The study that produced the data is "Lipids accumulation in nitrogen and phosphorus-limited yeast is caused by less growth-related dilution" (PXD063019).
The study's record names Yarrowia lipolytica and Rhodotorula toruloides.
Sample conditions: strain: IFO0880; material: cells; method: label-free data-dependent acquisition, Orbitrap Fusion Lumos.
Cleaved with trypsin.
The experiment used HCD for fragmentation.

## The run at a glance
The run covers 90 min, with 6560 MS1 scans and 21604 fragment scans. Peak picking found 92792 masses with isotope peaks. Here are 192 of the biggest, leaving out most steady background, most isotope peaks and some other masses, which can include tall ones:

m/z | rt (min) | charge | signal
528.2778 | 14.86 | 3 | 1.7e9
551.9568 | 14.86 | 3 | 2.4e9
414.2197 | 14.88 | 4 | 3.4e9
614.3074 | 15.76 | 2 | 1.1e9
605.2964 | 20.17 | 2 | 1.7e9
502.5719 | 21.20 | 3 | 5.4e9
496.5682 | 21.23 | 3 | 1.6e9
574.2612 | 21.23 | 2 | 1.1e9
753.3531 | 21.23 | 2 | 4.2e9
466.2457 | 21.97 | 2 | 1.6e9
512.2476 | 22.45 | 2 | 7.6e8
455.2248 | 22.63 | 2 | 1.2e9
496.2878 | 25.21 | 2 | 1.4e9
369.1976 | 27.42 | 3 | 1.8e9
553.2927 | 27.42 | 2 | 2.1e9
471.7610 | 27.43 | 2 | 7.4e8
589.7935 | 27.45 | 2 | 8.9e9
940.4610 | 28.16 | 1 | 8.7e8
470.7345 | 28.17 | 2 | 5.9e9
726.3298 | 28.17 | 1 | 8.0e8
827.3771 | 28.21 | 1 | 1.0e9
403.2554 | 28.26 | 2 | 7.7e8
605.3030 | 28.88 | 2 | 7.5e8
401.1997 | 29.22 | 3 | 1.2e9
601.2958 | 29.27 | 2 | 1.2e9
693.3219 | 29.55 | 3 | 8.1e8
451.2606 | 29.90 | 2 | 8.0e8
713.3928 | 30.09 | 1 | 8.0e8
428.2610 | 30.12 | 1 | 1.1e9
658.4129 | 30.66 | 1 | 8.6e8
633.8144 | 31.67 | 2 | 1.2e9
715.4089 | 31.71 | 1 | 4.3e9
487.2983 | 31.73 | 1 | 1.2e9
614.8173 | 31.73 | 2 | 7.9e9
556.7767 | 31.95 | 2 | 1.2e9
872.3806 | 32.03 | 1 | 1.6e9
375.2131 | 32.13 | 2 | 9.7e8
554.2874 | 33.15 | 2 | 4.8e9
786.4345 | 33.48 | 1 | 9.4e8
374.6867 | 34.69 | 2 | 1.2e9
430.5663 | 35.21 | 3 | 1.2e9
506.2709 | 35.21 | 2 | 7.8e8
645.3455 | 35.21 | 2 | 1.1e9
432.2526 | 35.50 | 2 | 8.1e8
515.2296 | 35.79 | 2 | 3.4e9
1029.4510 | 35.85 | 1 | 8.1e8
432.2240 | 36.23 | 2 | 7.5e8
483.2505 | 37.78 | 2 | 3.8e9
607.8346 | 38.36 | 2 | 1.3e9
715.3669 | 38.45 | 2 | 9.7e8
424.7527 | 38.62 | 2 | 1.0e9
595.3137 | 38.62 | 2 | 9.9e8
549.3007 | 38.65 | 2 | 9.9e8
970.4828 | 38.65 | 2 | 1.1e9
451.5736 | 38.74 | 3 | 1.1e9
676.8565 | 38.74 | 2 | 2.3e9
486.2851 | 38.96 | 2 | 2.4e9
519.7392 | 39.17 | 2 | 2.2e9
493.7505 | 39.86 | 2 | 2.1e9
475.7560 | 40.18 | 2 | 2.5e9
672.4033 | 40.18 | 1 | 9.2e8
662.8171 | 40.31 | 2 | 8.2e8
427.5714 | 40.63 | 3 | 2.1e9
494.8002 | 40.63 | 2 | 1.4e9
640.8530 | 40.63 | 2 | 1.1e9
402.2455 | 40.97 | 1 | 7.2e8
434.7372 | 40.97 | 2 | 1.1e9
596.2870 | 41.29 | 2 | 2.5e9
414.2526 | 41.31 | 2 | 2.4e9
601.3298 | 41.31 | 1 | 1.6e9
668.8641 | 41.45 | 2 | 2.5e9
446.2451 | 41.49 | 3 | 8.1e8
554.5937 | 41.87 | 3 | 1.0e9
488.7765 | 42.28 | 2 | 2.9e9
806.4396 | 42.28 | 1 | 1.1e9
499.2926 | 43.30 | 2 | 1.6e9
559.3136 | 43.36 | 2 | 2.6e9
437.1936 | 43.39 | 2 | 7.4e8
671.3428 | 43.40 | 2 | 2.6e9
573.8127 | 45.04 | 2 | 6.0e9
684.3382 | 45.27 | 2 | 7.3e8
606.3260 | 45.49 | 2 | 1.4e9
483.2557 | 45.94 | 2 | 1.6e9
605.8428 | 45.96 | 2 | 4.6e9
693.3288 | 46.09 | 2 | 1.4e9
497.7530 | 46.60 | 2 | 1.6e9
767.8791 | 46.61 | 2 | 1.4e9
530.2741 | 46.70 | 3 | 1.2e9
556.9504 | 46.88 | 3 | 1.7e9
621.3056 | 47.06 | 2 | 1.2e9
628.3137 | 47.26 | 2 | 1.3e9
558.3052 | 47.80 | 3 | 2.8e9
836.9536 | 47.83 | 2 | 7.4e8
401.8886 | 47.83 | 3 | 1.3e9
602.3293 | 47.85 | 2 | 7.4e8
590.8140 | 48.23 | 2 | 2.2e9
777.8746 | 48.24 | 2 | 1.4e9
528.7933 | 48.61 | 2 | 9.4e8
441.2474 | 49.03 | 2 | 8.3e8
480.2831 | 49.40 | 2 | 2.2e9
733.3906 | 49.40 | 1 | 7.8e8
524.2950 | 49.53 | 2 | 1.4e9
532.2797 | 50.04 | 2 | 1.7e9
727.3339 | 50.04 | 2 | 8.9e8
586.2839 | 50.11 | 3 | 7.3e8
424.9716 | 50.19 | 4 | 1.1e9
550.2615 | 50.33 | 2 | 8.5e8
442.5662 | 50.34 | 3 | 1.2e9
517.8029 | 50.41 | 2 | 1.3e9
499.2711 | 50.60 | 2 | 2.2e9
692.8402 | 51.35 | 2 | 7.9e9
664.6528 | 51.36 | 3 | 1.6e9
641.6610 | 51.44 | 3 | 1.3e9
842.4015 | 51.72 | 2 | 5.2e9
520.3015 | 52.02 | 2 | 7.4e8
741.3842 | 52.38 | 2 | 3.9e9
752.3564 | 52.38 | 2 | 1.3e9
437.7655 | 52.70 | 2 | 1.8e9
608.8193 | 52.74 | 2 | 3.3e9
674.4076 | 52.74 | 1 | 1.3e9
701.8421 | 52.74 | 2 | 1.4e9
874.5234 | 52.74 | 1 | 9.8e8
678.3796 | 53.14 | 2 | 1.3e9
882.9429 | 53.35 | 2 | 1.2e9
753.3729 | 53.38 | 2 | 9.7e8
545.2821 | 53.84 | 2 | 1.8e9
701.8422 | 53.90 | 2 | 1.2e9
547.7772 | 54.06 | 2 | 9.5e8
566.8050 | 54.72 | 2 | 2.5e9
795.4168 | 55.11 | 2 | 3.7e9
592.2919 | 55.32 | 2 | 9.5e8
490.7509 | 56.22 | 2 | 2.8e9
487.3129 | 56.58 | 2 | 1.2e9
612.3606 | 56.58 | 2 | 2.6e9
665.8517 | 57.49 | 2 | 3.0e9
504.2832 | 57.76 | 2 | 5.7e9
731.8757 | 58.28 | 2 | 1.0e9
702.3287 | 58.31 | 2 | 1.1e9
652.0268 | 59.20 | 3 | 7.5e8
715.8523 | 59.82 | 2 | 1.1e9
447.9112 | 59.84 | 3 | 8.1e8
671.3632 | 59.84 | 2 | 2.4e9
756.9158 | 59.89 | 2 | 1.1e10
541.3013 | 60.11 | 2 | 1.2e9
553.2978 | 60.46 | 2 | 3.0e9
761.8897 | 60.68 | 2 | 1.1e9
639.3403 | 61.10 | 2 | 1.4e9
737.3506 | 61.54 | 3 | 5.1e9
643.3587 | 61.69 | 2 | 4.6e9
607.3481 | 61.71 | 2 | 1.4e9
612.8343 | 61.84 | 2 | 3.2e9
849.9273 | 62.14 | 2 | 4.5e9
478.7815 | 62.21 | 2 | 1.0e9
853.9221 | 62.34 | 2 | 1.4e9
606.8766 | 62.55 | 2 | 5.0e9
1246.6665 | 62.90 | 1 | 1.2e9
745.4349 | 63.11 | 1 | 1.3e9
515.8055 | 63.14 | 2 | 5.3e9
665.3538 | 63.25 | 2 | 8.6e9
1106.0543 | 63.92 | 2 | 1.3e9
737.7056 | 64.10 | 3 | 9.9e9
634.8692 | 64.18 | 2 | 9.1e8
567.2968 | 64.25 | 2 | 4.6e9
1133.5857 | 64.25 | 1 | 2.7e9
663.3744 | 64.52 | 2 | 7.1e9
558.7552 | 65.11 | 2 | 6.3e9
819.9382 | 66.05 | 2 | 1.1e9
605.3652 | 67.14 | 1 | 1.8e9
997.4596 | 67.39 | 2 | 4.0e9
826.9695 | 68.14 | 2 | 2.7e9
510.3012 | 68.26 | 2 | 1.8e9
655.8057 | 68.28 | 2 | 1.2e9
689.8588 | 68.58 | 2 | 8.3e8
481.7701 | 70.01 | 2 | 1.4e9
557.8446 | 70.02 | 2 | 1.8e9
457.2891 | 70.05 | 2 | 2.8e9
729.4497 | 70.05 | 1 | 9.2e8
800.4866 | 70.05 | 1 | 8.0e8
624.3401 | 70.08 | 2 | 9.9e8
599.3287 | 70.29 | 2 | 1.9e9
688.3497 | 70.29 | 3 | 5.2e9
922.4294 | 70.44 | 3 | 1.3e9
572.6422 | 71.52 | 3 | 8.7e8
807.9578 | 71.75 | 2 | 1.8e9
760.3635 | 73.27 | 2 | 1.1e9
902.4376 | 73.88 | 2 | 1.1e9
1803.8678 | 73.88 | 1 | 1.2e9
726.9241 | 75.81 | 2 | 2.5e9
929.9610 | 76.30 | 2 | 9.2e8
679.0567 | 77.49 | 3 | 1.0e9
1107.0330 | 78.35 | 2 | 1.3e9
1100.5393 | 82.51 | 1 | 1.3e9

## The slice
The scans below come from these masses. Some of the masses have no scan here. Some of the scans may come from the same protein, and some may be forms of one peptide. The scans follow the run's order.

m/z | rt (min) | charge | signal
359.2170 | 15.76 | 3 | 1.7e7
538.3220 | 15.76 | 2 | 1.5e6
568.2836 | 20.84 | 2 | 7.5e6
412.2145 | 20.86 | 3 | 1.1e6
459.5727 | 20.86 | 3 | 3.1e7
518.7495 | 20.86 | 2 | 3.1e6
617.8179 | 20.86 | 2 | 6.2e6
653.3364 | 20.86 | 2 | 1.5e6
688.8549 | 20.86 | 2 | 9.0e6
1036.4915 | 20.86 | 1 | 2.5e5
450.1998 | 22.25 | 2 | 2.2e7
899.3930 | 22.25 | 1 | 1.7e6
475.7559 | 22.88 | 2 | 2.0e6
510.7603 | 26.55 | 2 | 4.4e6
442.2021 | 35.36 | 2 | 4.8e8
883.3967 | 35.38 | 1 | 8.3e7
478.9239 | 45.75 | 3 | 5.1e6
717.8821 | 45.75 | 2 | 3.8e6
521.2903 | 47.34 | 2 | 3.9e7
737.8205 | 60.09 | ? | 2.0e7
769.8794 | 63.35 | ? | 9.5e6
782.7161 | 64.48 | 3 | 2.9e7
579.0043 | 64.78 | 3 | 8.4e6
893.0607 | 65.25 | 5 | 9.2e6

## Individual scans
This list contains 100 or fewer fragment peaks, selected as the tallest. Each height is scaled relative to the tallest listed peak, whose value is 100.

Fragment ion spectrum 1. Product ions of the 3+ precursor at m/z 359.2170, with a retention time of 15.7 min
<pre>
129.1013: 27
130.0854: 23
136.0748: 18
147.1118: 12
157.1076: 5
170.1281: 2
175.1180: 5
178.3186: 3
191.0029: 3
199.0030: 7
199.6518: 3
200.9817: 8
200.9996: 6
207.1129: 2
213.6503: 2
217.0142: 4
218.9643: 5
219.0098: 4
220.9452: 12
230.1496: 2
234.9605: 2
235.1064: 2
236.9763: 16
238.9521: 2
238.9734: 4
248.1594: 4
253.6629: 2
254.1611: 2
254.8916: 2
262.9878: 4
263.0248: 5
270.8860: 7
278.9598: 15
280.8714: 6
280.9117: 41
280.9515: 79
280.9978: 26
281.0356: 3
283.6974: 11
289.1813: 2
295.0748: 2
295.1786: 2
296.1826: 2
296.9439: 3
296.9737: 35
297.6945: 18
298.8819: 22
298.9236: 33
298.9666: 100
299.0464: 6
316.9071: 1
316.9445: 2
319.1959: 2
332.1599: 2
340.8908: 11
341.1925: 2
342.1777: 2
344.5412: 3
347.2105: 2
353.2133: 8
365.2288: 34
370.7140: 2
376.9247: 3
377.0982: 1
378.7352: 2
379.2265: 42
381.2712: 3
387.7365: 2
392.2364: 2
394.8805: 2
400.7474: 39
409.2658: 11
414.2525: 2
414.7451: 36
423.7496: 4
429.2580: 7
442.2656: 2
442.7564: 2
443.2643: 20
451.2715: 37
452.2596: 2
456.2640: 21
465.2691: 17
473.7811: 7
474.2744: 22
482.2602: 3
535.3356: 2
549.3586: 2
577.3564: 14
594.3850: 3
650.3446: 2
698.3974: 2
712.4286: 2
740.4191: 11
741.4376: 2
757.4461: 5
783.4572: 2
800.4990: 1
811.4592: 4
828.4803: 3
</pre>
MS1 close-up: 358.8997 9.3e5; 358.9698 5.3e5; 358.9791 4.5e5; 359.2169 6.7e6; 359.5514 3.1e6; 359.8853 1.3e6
Hits:
- RRLPAYATK, probability 0.99
Assigned peaks:
b6^2 379.2265
y8-H2O^2 451.2715
b7^2 414.7451
y1-H2O 129.1013
y1-NH3 130.0854
b8-H2O^2 456.2640
b5^2 297.6945
immonium Y 136.0748
b8^2 465.2691
b5-NH3 577.3564
y1 147.1118
b3-NH3 409.2658
b6-NH3 740.4191
parent-H2O^3 353.2133
b6 757.4461
b2^2 157.1076
y2 248.1594
b7-NH3 811.4592
b5 594.3850
y4 482.2602
b7 828.4803
y3 319.1959
b2-NH3 296.1826
b6-NH3^2 370.7140
y2-H2O 230.1496
b5-NH3^2 289.1813
b3^2 213.6503
b4-NH3^2 253.6629
int PAY 332.1599
y6 650.3446

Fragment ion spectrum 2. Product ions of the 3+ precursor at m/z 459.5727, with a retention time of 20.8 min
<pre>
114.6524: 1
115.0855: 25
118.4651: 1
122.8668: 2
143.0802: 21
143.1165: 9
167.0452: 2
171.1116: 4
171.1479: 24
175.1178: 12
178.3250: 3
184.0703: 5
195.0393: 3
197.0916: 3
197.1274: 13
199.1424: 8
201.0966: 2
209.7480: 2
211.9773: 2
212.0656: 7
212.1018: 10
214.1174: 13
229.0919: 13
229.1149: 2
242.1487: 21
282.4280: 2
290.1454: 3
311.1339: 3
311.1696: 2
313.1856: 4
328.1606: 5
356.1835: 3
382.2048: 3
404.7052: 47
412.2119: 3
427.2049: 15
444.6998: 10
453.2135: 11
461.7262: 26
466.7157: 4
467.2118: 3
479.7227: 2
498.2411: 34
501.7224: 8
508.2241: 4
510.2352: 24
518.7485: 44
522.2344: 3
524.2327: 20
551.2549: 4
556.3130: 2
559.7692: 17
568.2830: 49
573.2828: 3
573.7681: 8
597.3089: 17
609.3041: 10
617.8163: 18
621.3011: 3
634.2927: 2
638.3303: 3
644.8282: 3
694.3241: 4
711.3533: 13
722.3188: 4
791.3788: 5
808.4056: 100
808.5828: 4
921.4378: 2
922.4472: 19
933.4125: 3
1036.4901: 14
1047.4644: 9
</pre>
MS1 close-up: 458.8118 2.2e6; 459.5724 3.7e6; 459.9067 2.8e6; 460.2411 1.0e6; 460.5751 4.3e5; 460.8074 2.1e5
Hits:
- AAVVNNPNVAHDR, probability 0.99
Assigned peaks:
y7 808.4056
y10^2 568.2830
y7^2 404.7052
y9^2 518.7485
y4 498.2411
y8^2 461.7262
a2 115.0855
int VV-CO 171.1479
y9-NH3^2 510.2352
b2 143.0802
b3 242.1487
y8 922.4472
y11^2 617.8163
y10-NH3^2 559.7692
y5 597.3089
y3 427.2049
y9 1036.4901
y6 711.3533
int VN 214.1174
int NN 229.0919
y1 175.1178
y8-NH3^2 453.2135
y11-NH3^2 609.3041
int NP 212.1018
int AV-CO 143.1165
int VV 199.1424
int VNN 328.1606
y7-NH3 791.3788
int AV 171.1116
y6-NH3 694.3241
int VVN 313.1856
y2 290.1454
int PNVA 382.2048
y6^2 356.1835
y12-NH3^2 644.8282
y11^3 412.2119
int PNV 311.1696
int PNVAHD 634.2927
int NN-CO 201.0966

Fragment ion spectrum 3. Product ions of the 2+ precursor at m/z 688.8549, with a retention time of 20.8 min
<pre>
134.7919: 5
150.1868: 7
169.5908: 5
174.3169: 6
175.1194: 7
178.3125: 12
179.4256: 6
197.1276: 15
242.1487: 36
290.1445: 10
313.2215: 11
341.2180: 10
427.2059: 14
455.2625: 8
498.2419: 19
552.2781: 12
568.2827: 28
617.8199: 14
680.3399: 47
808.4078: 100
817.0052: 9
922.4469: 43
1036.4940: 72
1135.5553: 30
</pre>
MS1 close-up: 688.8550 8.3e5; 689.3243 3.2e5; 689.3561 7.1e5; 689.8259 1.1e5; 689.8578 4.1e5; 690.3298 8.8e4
Same neutral mass as scan 2, in a different charge state and at about the same time. The peaks in common include that scan's y2, y3, y4, y7, y8, y9, y10^2 and y11^2.
Hits:
- AAVVNNPNVAHDR, probability 0.99
Assigned peaks:
y7 808.4078
y9 1036.4940
parent-NH3^2 680.3399
y8 922.4469
b3 242.1487
y10 1135.5553
y10^2 568.2827
y4 498.2419
y11^2 617.8199
y3 427.2059
b6-NH3 552.2781
a4 313.2215
b4 341.2180
y2 290.1445
b5 455.2625
y1 175.1194

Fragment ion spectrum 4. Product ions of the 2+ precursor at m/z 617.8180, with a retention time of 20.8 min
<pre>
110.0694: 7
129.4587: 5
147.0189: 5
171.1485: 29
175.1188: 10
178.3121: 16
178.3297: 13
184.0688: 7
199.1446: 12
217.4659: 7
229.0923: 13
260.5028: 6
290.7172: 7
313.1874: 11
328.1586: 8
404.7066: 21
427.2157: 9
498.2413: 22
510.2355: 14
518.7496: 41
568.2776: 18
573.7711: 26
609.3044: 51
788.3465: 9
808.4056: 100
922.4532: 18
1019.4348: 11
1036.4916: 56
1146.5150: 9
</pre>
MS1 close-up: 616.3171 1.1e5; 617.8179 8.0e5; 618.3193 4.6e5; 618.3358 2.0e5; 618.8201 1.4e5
Compared with scan 3, the neutral mass is about 142.07 Da lighter. The two peak together, so the shorter may have broken off the longer in the ion source. Shared peaks include that scan's y1, y4, y7, y8, y9 and y10^2. Moved by the same mass: that scan's b4 to 199.1446 (b2 here), b5 to 313.1874 (b3 here).
Hits:
- VVNNPNVAHDR, probability 0.99
Assigned peaks:
y7 808.4056
y9 1036.4916
parent-NH3^2 609.3044
y9^2 518.7496
a2 171.1485
y4 498.2413
y7^2 404.7066
y8 922.4532
y10^2 568.2776
y9-NH3^2 510.2355
int NN 229.0923
b2 199.1446
b3 313.1874
y1 175.1188
int VNN 328.1586
immonium H 110.0694

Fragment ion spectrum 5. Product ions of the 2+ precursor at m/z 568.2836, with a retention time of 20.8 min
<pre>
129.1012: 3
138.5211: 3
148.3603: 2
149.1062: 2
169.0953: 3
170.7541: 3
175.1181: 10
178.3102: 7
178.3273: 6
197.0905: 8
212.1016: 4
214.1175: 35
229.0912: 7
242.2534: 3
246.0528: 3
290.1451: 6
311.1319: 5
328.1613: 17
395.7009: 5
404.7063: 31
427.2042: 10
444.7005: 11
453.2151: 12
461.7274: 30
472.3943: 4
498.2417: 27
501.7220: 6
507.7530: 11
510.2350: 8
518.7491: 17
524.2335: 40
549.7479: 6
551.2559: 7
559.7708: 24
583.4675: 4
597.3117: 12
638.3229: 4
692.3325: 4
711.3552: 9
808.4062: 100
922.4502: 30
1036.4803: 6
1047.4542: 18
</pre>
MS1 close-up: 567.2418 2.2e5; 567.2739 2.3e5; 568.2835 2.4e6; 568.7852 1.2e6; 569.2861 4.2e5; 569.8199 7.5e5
Relative to scan 4, the neutral mass is about 99.07 Da lighter. The two peak together, so the shorter may have broken off the longer in the ion source. The peaks in common include that scan's y1, y4, y7, y7^2, y8, y9 and y9^2. Moved by the same mass: that scan's b3 to 214.1175 (b2 here).
Hits:
- VNNPNVAHDR, probability 0.99
Assigned peaks:
y7 808.4062
b2 214.1175
y7^2 404.7063
y8^2 461.7274
y8 922.4502
y4 498.2417
parent-NH3^2 559.7708
b3 328.1613
y9^2 518.7491
y8-NH3^2 453.2151
y5 597.3117
y1 175.1181
y3 427.2042
y6 711.3552
b2-NH3 197.0905
y9-NH3^2 510.2350
int NN 229.0912
y9 1036.4803
y2 290.1451
b3-NH3 311.1319
y7-H2O^2 395.7009
b7-NH3 692.3325
b6 638.3229
int NP 212.1016

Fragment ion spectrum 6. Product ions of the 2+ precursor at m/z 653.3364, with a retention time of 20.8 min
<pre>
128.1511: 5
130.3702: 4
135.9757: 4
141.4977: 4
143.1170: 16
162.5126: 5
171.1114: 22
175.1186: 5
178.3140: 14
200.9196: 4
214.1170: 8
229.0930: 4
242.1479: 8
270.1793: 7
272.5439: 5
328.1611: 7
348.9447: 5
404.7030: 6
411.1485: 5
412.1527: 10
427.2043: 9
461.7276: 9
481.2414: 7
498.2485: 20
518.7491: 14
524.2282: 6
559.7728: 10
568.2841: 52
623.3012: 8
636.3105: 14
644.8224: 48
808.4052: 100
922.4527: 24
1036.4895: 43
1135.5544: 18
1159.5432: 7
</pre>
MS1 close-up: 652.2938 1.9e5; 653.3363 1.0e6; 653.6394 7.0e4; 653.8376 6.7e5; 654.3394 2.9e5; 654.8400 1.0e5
Against scan 4, this peptide measures about 71.04 Da heavier. The two peak together, so the shorter may have broken off the longer in the ion source. Recurring here: that scan's y1, y7, y7^2, y8, y9, y9^2 and y10^2. Moved by the same mass: scan 4's b2 to 270.1793 (b3 here).
Hits:
- AVVNNPNVAHDR, probability 0.99
Assigned peaks:
y7 808.4052
y10^2 568.2841
parent-NH3^2 644.8224
y9 1036.4895
y8 922.4527
b2 171.1114
y10 1135.5544
a2 143.1170
y9^2 518.7491
y10-NH3^2 559.7728
y3 427.2043
y8^2 461.7276
int VN 214.1170
b3 270.1793
b5-NH3 481.2414
int VNN 328.1611
y7^2 404.7030
y1 175.1186
int NN 229.0930

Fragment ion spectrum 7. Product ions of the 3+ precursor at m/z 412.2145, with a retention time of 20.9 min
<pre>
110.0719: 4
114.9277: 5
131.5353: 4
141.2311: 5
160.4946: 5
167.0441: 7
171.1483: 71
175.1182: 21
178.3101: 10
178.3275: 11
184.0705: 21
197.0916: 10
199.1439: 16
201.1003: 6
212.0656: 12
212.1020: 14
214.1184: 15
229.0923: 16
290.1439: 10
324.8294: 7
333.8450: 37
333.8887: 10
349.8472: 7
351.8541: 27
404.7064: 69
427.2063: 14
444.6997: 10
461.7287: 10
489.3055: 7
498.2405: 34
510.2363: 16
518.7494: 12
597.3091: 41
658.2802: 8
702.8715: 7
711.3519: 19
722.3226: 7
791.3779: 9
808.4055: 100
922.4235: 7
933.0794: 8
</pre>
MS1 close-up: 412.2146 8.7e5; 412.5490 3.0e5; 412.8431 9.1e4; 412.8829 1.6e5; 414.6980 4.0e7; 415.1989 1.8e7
The same neutral mass as scan 4, at another charge and at about the same time. Recurring here: that scan's b2, y1, y4, y7, y7^2 and y9^2.
Hits:
- VVNNPNVAHDR, probability 0.99
Assigned peaks:
y7 808.4055
a2 171.1483
y7^2 404.7064
y5 597.3091
y4 498.2405
y1 175.1182
y6 711.3519
y9-NH3^2 510.2363
b2 199.1439
int NN 229.0923
int VN 214.1184
y3 427.2063
int NP 212.1020
y9^2 518.7494
y2 290.1439
y8^2 461.7287
y7-NH3 791.3779
immonium H 110.0719

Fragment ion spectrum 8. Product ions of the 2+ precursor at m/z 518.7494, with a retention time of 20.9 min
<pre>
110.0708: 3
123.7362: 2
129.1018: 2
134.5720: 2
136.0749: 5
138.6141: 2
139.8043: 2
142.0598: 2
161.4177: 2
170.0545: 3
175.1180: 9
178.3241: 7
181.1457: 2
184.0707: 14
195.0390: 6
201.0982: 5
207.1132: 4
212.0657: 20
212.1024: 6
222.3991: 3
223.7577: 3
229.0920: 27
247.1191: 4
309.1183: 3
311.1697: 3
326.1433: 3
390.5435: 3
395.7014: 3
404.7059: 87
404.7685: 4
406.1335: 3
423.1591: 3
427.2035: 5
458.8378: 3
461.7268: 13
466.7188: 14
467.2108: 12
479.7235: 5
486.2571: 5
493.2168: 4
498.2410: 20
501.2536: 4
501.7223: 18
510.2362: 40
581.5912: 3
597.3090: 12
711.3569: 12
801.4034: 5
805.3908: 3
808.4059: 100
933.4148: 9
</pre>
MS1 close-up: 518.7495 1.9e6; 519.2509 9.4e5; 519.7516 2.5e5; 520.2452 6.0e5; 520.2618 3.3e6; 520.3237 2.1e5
Against scan 5, the neutral mass is about 99.07 Da lighter. The two peak together, so the shorter may have broken off the longer in the ion source. Shared peaks include scan 5's y1, y3, y4, y5, y6, y7, y7^2 and y8^2. Shifted by that mass: scan 5's b3 to 229.0920 (b2 here).
Hits:
- NNPNVAHDR, probability 0.99
Assigned peaks:
y7 808.4059
y7^2 404.7059
parent-NH3^2 510.2362
b2 229.0920
y4 498.2410
b2-NH3 212.0657
y8^2 461.7268
y6 711.3569
y5 597.3090
y1 175.1180
int NP 212.1024
a2 201.0982
y3 427.2035
b3-NH3 309.1183
b4-NH3 423.1591
immonium H 110.0708
int PNV 311.1697
b3 326.1433
y7-H2O^2 395.7014

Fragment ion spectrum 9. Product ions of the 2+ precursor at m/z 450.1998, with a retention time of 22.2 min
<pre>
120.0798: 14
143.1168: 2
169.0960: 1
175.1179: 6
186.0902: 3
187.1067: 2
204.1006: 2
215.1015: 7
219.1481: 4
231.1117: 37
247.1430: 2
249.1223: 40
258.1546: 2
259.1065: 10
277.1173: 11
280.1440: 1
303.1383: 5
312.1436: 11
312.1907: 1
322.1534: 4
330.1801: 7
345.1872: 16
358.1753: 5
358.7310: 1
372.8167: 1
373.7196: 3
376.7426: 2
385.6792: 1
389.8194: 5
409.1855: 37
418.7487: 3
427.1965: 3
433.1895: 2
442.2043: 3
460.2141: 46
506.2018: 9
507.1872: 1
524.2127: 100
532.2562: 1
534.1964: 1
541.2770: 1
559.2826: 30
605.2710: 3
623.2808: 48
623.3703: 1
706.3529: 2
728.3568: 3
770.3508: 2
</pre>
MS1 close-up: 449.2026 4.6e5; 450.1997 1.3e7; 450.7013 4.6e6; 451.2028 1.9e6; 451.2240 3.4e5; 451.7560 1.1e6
Hits:
- EFVDSM(ox)R, probability 0.99
Assigned peaks:
y4 524.2127
y5 623.2808
y4-CH4SO 460.2141
a2 249.1223
y3 409.1855
y5-CH4SO 559.2826
y3-CH4SO 345.1872
immonium F 120.0798
b2 277.1173
y5^2 312.1436
b2-H2O 259.1065
y4-H2O 506.2018
int VD 215.1015
y1 175.1179
b3-H2O 358.1753
y5-H2O^2 303.1383
y2 322.1534
int FV-CO 219.1481
y5-H2O 605.2710
int VD-CO 187.1067
y6 770.3508
y6-CH4SO 706.3529
y2-CH4SO 258.1546
int FV 247.1430
y6^2 385.6792
y5-CH4SO^2 280.1440
y4-NH3 507.1872

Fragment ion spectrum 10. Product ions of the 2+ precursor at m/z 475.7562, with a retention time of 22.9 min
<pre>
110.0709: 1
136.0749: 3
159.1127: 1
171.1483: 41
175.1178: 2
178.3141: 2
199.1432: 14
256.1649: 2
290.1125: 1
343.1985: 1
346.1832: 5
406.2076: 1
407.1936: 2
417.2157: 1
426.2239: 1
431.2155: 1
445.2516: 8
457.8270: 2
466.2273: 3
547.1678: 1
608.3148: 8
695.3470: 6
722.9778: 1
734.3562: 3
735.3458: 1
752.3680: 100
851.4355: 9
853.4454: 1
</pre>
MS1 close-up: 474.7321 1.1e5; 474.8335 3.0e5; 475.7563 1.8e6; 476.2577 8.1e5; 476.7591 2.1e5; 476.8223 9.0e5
Hits:
- VVGSYVGNR, probability 0.99
Assigned peaks:
y7 752.3680
a2 171.1483
b2 199.1432
y8 851.4355
y4 445.2516
y5 608.3148
y6 695.3470
y3 346.1832
y7-H2O 734.3562
immonium Y 136.0749
y1 175.1178
b3 256.1649
int VGSY 407.1936
b4 343.1985
y7-NH3 735.3458
y8-H2O^2 417.2157
y8^2 426.2239

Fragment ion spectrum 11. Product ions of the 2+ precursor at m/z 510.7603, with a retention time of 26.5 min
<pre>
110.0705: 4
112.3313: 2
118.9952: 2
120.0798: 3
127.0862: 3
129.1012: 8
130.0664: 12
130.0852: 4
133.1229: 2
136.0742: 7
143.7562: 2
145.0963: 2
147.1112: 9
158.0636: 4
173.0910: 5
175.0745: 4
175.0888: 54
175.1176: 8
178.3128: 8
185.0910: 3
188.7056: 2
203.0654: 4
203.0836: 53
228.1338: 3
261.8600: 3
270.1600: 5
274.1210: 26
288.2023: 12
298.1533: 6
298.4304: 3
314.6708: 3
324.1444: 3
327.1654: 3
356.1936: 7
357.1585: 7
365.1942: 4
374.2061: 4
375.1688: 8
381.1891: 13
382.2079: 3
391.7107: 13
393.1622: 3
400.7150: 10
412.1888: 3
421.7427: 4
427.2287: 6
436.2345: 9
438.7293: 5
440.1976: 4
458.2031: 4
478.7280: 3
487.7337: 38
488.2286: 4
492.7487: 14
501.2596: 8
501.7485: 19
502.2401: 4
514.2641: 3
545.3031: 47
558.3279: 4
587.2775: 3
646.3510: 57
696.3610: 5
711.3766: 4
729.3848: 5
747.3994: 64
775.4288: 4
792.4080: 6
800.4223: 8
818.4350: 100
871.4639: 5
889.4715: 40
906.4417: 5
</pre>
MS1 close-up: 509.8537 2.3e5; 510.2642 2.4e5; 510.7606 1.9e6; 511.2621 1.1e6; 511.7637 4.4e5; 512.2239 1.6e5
Hits:
- MAATTGAEIR, probability 0.99
Assigned peaks:
y8 818.4350
y7 747.3994
y6 646.3510
a2 175.0888
b2 203.0836
y5 545.3031
y9 889.4715
b3 274.1210
y2 288.2023
y8-H2O^2 400.7150
y9-H2O^2 436.2345
y1 175.1176
y8-H2O 800.4223
b4 375.1688
b4-H2O 357.1585
int AT 173.0910
y9-H2O 871.4639
y7-H2O 729.3848
y7-H2O^2 365.1942
y7^2 374.2061
b5-H2O 458.2031
y6-H2O^2 314.6708
int AT-CO 145.0963

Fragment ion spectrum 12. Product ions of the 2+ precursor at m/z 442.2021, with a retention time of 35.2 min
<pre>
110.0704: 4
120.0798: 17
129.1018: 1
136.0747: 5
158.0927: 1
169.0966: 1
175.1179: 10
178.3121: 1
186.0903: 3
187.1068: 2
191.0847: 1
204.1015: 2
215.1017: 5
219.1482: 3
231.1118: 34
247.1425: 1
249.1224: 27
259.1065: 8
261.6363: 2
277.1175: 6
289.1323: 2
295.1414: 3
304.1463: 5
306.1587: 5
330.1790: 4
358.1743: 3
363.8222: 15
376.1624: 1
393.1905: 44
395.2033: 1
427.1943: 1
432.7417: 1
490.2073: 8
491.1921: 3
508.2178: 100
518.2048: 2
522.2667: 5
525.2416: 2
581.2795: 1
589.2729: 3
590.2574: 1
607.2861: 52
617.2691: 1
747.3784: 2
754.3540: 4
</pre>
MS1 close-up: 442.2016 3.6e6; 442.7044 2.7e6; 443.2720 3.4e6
Against scan 9, the neutral mass is about 16.00 Da lighter. The peaks in common include scan 9's b2 and y1. Shifted by that mass, divided by the ion's charge: that scan's y2 to 306.1587, y3 to 393.1905, y4 to 508.2178, y5 to 607.2861, y5^2 to 304.1463.
Hits:
- EFVDSMR, probability 0.99
Assigned peaks:
y4 508.2178
y5 607.2861
y3 393.1905
a2 249.1224
immonium F 120.0798
y1 175.1179
b2-H2O 259.1065
y4-H2O 490.2073
b2 277.1175
y2 306.1587
y5^2 304.1463
int VD 215.1017
y6 754.3540
y4-NH3 491.1921
int FV-CO 219.1482
b3-H2O 358.1743
y5-H2O^2 295.1414
y5-H2O 589.2729
int VD-CO 187.1068
y2-NH3 289.1323
y5-NH3 590.2574
int FV 247.1425
y3-NH3 376.1624
y1-NH3 158.0927

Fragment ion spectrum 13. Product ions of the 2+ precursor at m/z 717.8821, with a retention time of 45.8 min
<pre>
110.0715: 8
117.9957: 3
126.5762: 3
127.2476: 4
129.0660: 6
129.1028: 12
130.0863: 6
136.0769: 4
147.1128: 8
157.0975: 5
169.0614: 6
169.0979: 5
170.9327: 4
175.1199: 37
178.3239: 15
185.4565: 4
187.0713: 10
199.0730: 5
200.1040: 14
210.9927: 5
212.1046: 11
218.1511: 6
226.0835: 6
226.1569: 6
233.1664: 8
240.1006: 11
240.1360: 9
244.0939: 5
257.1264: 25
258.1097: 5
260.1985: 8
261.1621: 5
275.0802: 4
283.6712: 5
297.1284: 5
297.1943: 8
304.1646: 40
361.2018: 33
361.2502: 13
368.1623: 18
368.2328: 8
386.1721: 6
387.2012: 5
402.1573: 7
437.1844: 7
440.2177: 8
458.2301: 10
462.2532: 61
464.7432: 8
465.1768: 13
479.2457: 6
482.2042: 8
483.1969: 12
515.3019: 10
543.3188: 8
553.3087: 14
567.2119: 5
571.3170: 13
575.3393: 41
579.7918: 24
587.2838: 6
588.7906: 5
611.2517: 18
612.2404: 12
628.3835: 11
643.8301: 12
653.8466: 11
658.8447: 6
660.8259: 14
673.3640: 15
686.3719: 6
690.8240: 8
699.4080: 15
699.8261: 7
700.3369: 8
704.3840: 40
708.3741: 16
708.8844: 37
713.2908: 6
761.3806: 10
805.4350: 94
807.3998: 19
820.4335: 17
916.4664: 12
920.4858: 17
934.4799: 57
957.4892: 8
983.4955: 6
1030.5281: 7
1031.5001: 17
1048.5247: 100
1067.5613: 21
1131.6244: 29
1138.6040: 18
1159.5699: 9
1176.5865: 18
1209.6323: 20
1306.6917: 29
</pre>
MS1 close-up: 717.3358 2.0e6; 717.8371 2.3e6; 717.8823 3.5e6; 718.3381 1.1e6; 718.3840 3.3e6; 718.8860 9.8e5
Hits:
- KPAAFISTISDER, probability 0.99
Assigned peaks:
y2 304.1646
y1 175.1199
parent-H2O^2 708.8844
b11 1131.6244
y12 1306.6917
y9 1067.5613
y11 1209.6323
y7 807.3998
y10 1138.6040
y8 920.4858
b6 628.3835
y12^2 653.8466
b5 515.3019
b4 368.2328
b3 297.1943
y3-NH3 402.1573
b2 226.1569
Probably co-isolated: EGAQNETELTWR/2 at m/z 717.34, with b2 187.0713, b3 258.1097, y2 361.2018, b4 386.1721, y3 462.2532, y4 575.3393, y5 704.3840

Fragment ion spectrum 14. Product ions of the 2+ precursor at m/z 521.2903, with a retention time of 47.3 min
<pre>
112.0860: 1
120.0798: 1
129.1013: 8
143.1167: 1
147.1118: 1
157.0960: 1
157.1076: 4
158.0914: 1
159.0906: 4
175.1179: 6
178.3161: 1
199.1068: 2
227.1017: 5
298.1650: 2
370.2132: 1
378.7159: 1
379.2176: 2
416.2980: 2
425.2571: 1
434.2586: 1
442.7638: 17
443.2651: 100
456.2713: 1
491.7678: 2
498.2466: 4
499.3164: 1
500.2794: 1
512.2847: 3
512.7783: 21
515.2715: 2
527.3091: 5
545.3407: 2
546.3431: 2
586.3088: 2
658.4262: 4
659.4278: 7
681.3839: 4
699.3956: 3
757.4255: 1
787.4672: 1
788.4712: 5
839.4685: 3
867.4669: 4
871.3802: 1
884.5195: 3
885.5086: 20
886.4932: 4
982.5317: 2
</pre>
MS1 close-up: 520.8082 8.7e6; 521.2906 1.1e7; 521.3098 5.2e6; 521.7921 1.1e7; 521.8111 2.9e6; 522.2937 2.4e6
Hits:
- RWLAPGWR, probability 0.98
Assigned peaks:
parent-NH3^2 512.7783
y1 175.1179
b4 527.3091
y1-H2O 157.1076
b7 867.4669
b6 681.3839
immonium W 159.0906
y4-NH3 498.2466
a7 839.4685
y6 699.3956
parent-H2O^2 512.2847
y4 515.2715
y5 586.3088
y1-NH3 158.0914
b3 456.2713
a4 499.3164
immonium R-NH3 112.0860

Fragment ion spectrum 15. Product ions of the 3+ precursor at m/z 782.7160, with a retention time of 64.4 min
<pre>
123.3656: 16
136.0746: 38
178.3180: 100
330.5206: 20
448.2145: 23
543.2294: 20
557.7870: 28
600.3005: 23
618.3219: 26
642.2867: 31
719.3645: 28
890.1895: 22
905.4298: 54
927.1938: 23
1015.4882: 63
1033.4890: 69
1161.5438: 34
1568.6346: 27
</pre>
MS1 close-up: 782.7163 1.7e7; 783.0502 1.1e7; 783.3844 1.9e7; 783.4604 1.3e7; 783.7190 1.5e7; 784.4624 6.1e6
Hits:
- EEHFVPLYVAQGAGETGISEGR, probability 0.90
Assigned peaks:
y11 1033.4890
b8 1015.4882
y9 905.4298
immonium Y 136.0746
y12 1161.5438
b5 642.2867
y7 719.3645
b9^2 557.7870
y6 618.3219
y6-H2O 600.3005
y4 448.2145

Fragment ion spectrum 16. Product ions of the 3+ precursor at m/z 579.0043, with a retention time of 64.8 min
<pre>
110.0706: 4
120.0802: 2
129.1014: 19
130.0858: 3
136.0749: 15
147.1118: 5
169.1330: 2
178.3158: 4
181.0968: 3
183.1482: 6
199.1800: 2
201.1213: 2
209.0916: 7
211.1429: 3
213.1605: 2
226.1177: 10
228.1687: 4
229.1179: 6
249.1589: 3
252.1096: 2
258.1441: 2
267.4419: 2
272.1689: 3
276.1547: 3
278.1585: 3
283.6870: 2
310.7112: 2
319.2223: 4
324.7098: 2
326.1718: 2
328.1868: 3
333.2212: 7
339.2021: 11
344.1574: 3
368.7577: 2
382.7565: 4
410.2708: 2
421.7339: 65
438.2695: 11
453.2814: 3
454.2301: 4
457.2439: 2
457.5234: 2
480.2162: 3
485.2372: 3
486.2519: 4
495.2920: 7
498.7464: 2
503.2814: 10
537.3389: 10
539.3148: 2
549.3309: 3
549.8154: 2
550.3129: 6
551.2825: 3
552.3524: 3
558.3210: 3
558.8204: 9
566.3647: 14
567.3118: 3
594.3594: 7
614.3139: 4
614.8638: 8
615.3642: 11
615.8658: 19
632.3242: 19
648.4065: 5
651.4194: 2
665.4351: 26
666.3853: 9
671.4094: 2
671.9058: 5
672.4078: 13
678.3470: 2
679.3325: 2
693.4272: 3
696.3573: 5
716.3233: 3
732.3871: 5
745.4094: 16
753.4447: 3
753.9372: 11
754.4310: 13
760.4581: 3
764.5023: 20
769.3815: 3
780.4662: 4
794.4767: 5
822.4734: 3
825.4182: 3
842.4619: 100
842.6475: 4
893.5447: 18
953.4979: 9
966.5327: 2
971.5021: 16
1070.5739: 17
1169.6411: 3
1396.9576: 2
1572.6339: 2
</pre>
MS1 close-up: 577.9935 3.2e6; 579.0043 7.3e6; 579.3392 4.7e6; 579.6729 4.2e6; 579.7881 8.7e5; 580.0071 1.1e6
Hits:
- VKPQIVVEPLENLEK, probability 0.99
Assigned peaks:
y7 842.4619
y7^2 421.7339
b6 665.4351
b7 764.5023
y1-H2O 129.1014
y5 632.3242
b8 893.5447
y9 1070.5739
y6 745.4094
y8 971.5021
b5 566.3647
b8-H2O^2 438.2695
int PQI 339.2021
int PQIVV 537.3389
int PQ 226.1177
y4 503.2814
y8-H2O 953.4979
int PQIVVE 666.3853
b6^2 333.2212
int VE 229.1179
int PLENLE 696.3573
b6-NH3 648.4065
y1 147.1118
y8^2 486.2519
y5-H2O 614.3139
b2 228.1687
int PLEN 454.2301
b7^2 382.7565
y2 276.1547
b2-NH3 211.1429
y10 1169.6411
y1-NH3 130.0858
b4 453.2814
int VVE 328.1868
int PLENL 567.3118
b6-NH3^2 324.7098
int VE-CO 201.1213
y2-H2O 258.1441
int IV 213.1605
b5^2 283.6870
int VEP 326.1718

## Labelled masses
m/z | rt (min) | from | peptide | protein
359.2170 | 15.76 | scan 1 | RRLPAYATK | ATP-citrate synthase (A0A0K3CJ29)
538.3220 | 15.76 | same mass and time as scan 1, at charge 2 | RRLPAYATK | ATP-citrate synthase (A0A0K3CJ29)
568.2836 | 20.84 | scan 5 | VNNPNVAHDR | Uncharacterized protein (A0A2T0A0L4)
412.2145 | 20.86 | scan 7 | VVNNPNVAHDR | Uncharacterized protein (A0A2T0A0L4)
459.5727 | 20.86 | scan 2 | AAVVNNPNVAHDR | Uncharacterized protein (A0A2T0A0L4)
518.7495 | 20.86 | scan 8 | NNPNVAHDR | Uncharacterized protein (A0A2T0A0L4)
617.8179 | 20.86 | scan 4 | VVNNPNVAHDR | Uncharacterized protein (A0A2T0A0L4)
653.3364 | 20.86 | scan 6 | AVVNNPNVAHDR | Uncharacterized protein (A0A2T0A0L4)
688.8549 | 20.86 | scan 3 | AAVVNNPNVAHDR | Uncharacterized protein (A0A2T0A0L4)
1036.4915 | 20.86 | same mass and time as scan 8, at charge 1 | NNPNVAHDR | Uncharacterized protein (A0A2T0A0L4)
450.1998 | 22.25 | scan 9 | EFVDSM(ox)R | ATP-citrate synthase (A0A0K3CJ29)
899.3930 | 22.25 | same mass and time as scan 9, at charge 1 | EFVDSM(ox)R | ATP-citrate synthase (A0A0K3CJ29)
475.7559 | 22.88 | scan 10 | VVGSYVGNR | alcohol dehydrogenase (A0A061AZU4)
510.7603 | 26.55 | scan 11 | MAATTGAEIR | Tyrosine aminotransferase (A0A2T0A5M2)
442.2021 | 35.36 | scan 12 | EFVDSMR | ATP-citrate synthase (A0A0K3CJ29)
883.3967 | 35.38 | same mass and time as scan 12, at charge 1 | EFVDSMR | ATP-citrate synthase (A0A0K3CJ29)
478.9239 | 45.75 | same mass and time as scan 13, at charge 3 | KPAAFISTISDER | ATP-citrate synthase (A0A0K3CJ29)
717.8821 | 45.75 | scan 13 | KPAAFISTISDER | ATP-citrate synthase (A0A0K3CJ29)
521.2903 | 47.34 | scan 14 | RWLAPGWR | Tyrosine aminotransferase (A0A2T0A5M2)
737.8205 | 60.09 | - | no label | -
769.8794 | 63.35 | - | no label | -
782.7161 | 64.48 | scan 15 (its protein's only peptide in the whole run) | EEHFVPLYVAQGAGETGISEGR | BY PROTMAP: gi|647399878|emb|CDR44859.1| RHTO0S10e01948g1_1 [Rhodosporidium toruloides] (A0A0K3CJZ8) (rests on one peptide)
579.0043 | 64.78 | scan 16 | VKPQIVVEPLENLEK | alcohol dehydrogenase (A0A061AZU4)
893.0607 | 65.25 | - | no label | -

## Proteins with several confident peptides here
- Scans 1, 9, 12 and 13: 3 peptides of ATP-citrate synthase (FGENESH: predicted gene_11.31, A0A0K3CJ29). These scans cover residues 886-898, 930-938 and 1008-1014 of its 1157 residues.
- Scans 2, 3, 4, 5, 6, 7 and 8: 5 peptides of Uncharacterized protein (AAT19DRAFT_10426, A0A2T0A0L4). These scans cover residues 867-879 of its 950 residues.
- Scans 10 and 16: 2 peptides of alcohol dehydrogenase (RHTO0S_07e09186g, A0A061AZU4). These scans cover residues 303-311 and 326-340 of its 359 residues.
- Scans 11 and 14: 2 peptides of Tyrosine aminotransferase (AAT19DRAFT_16065, A0A2T0A5M2). These scans cover residues 164-173 and 289-296 of its 450 residues.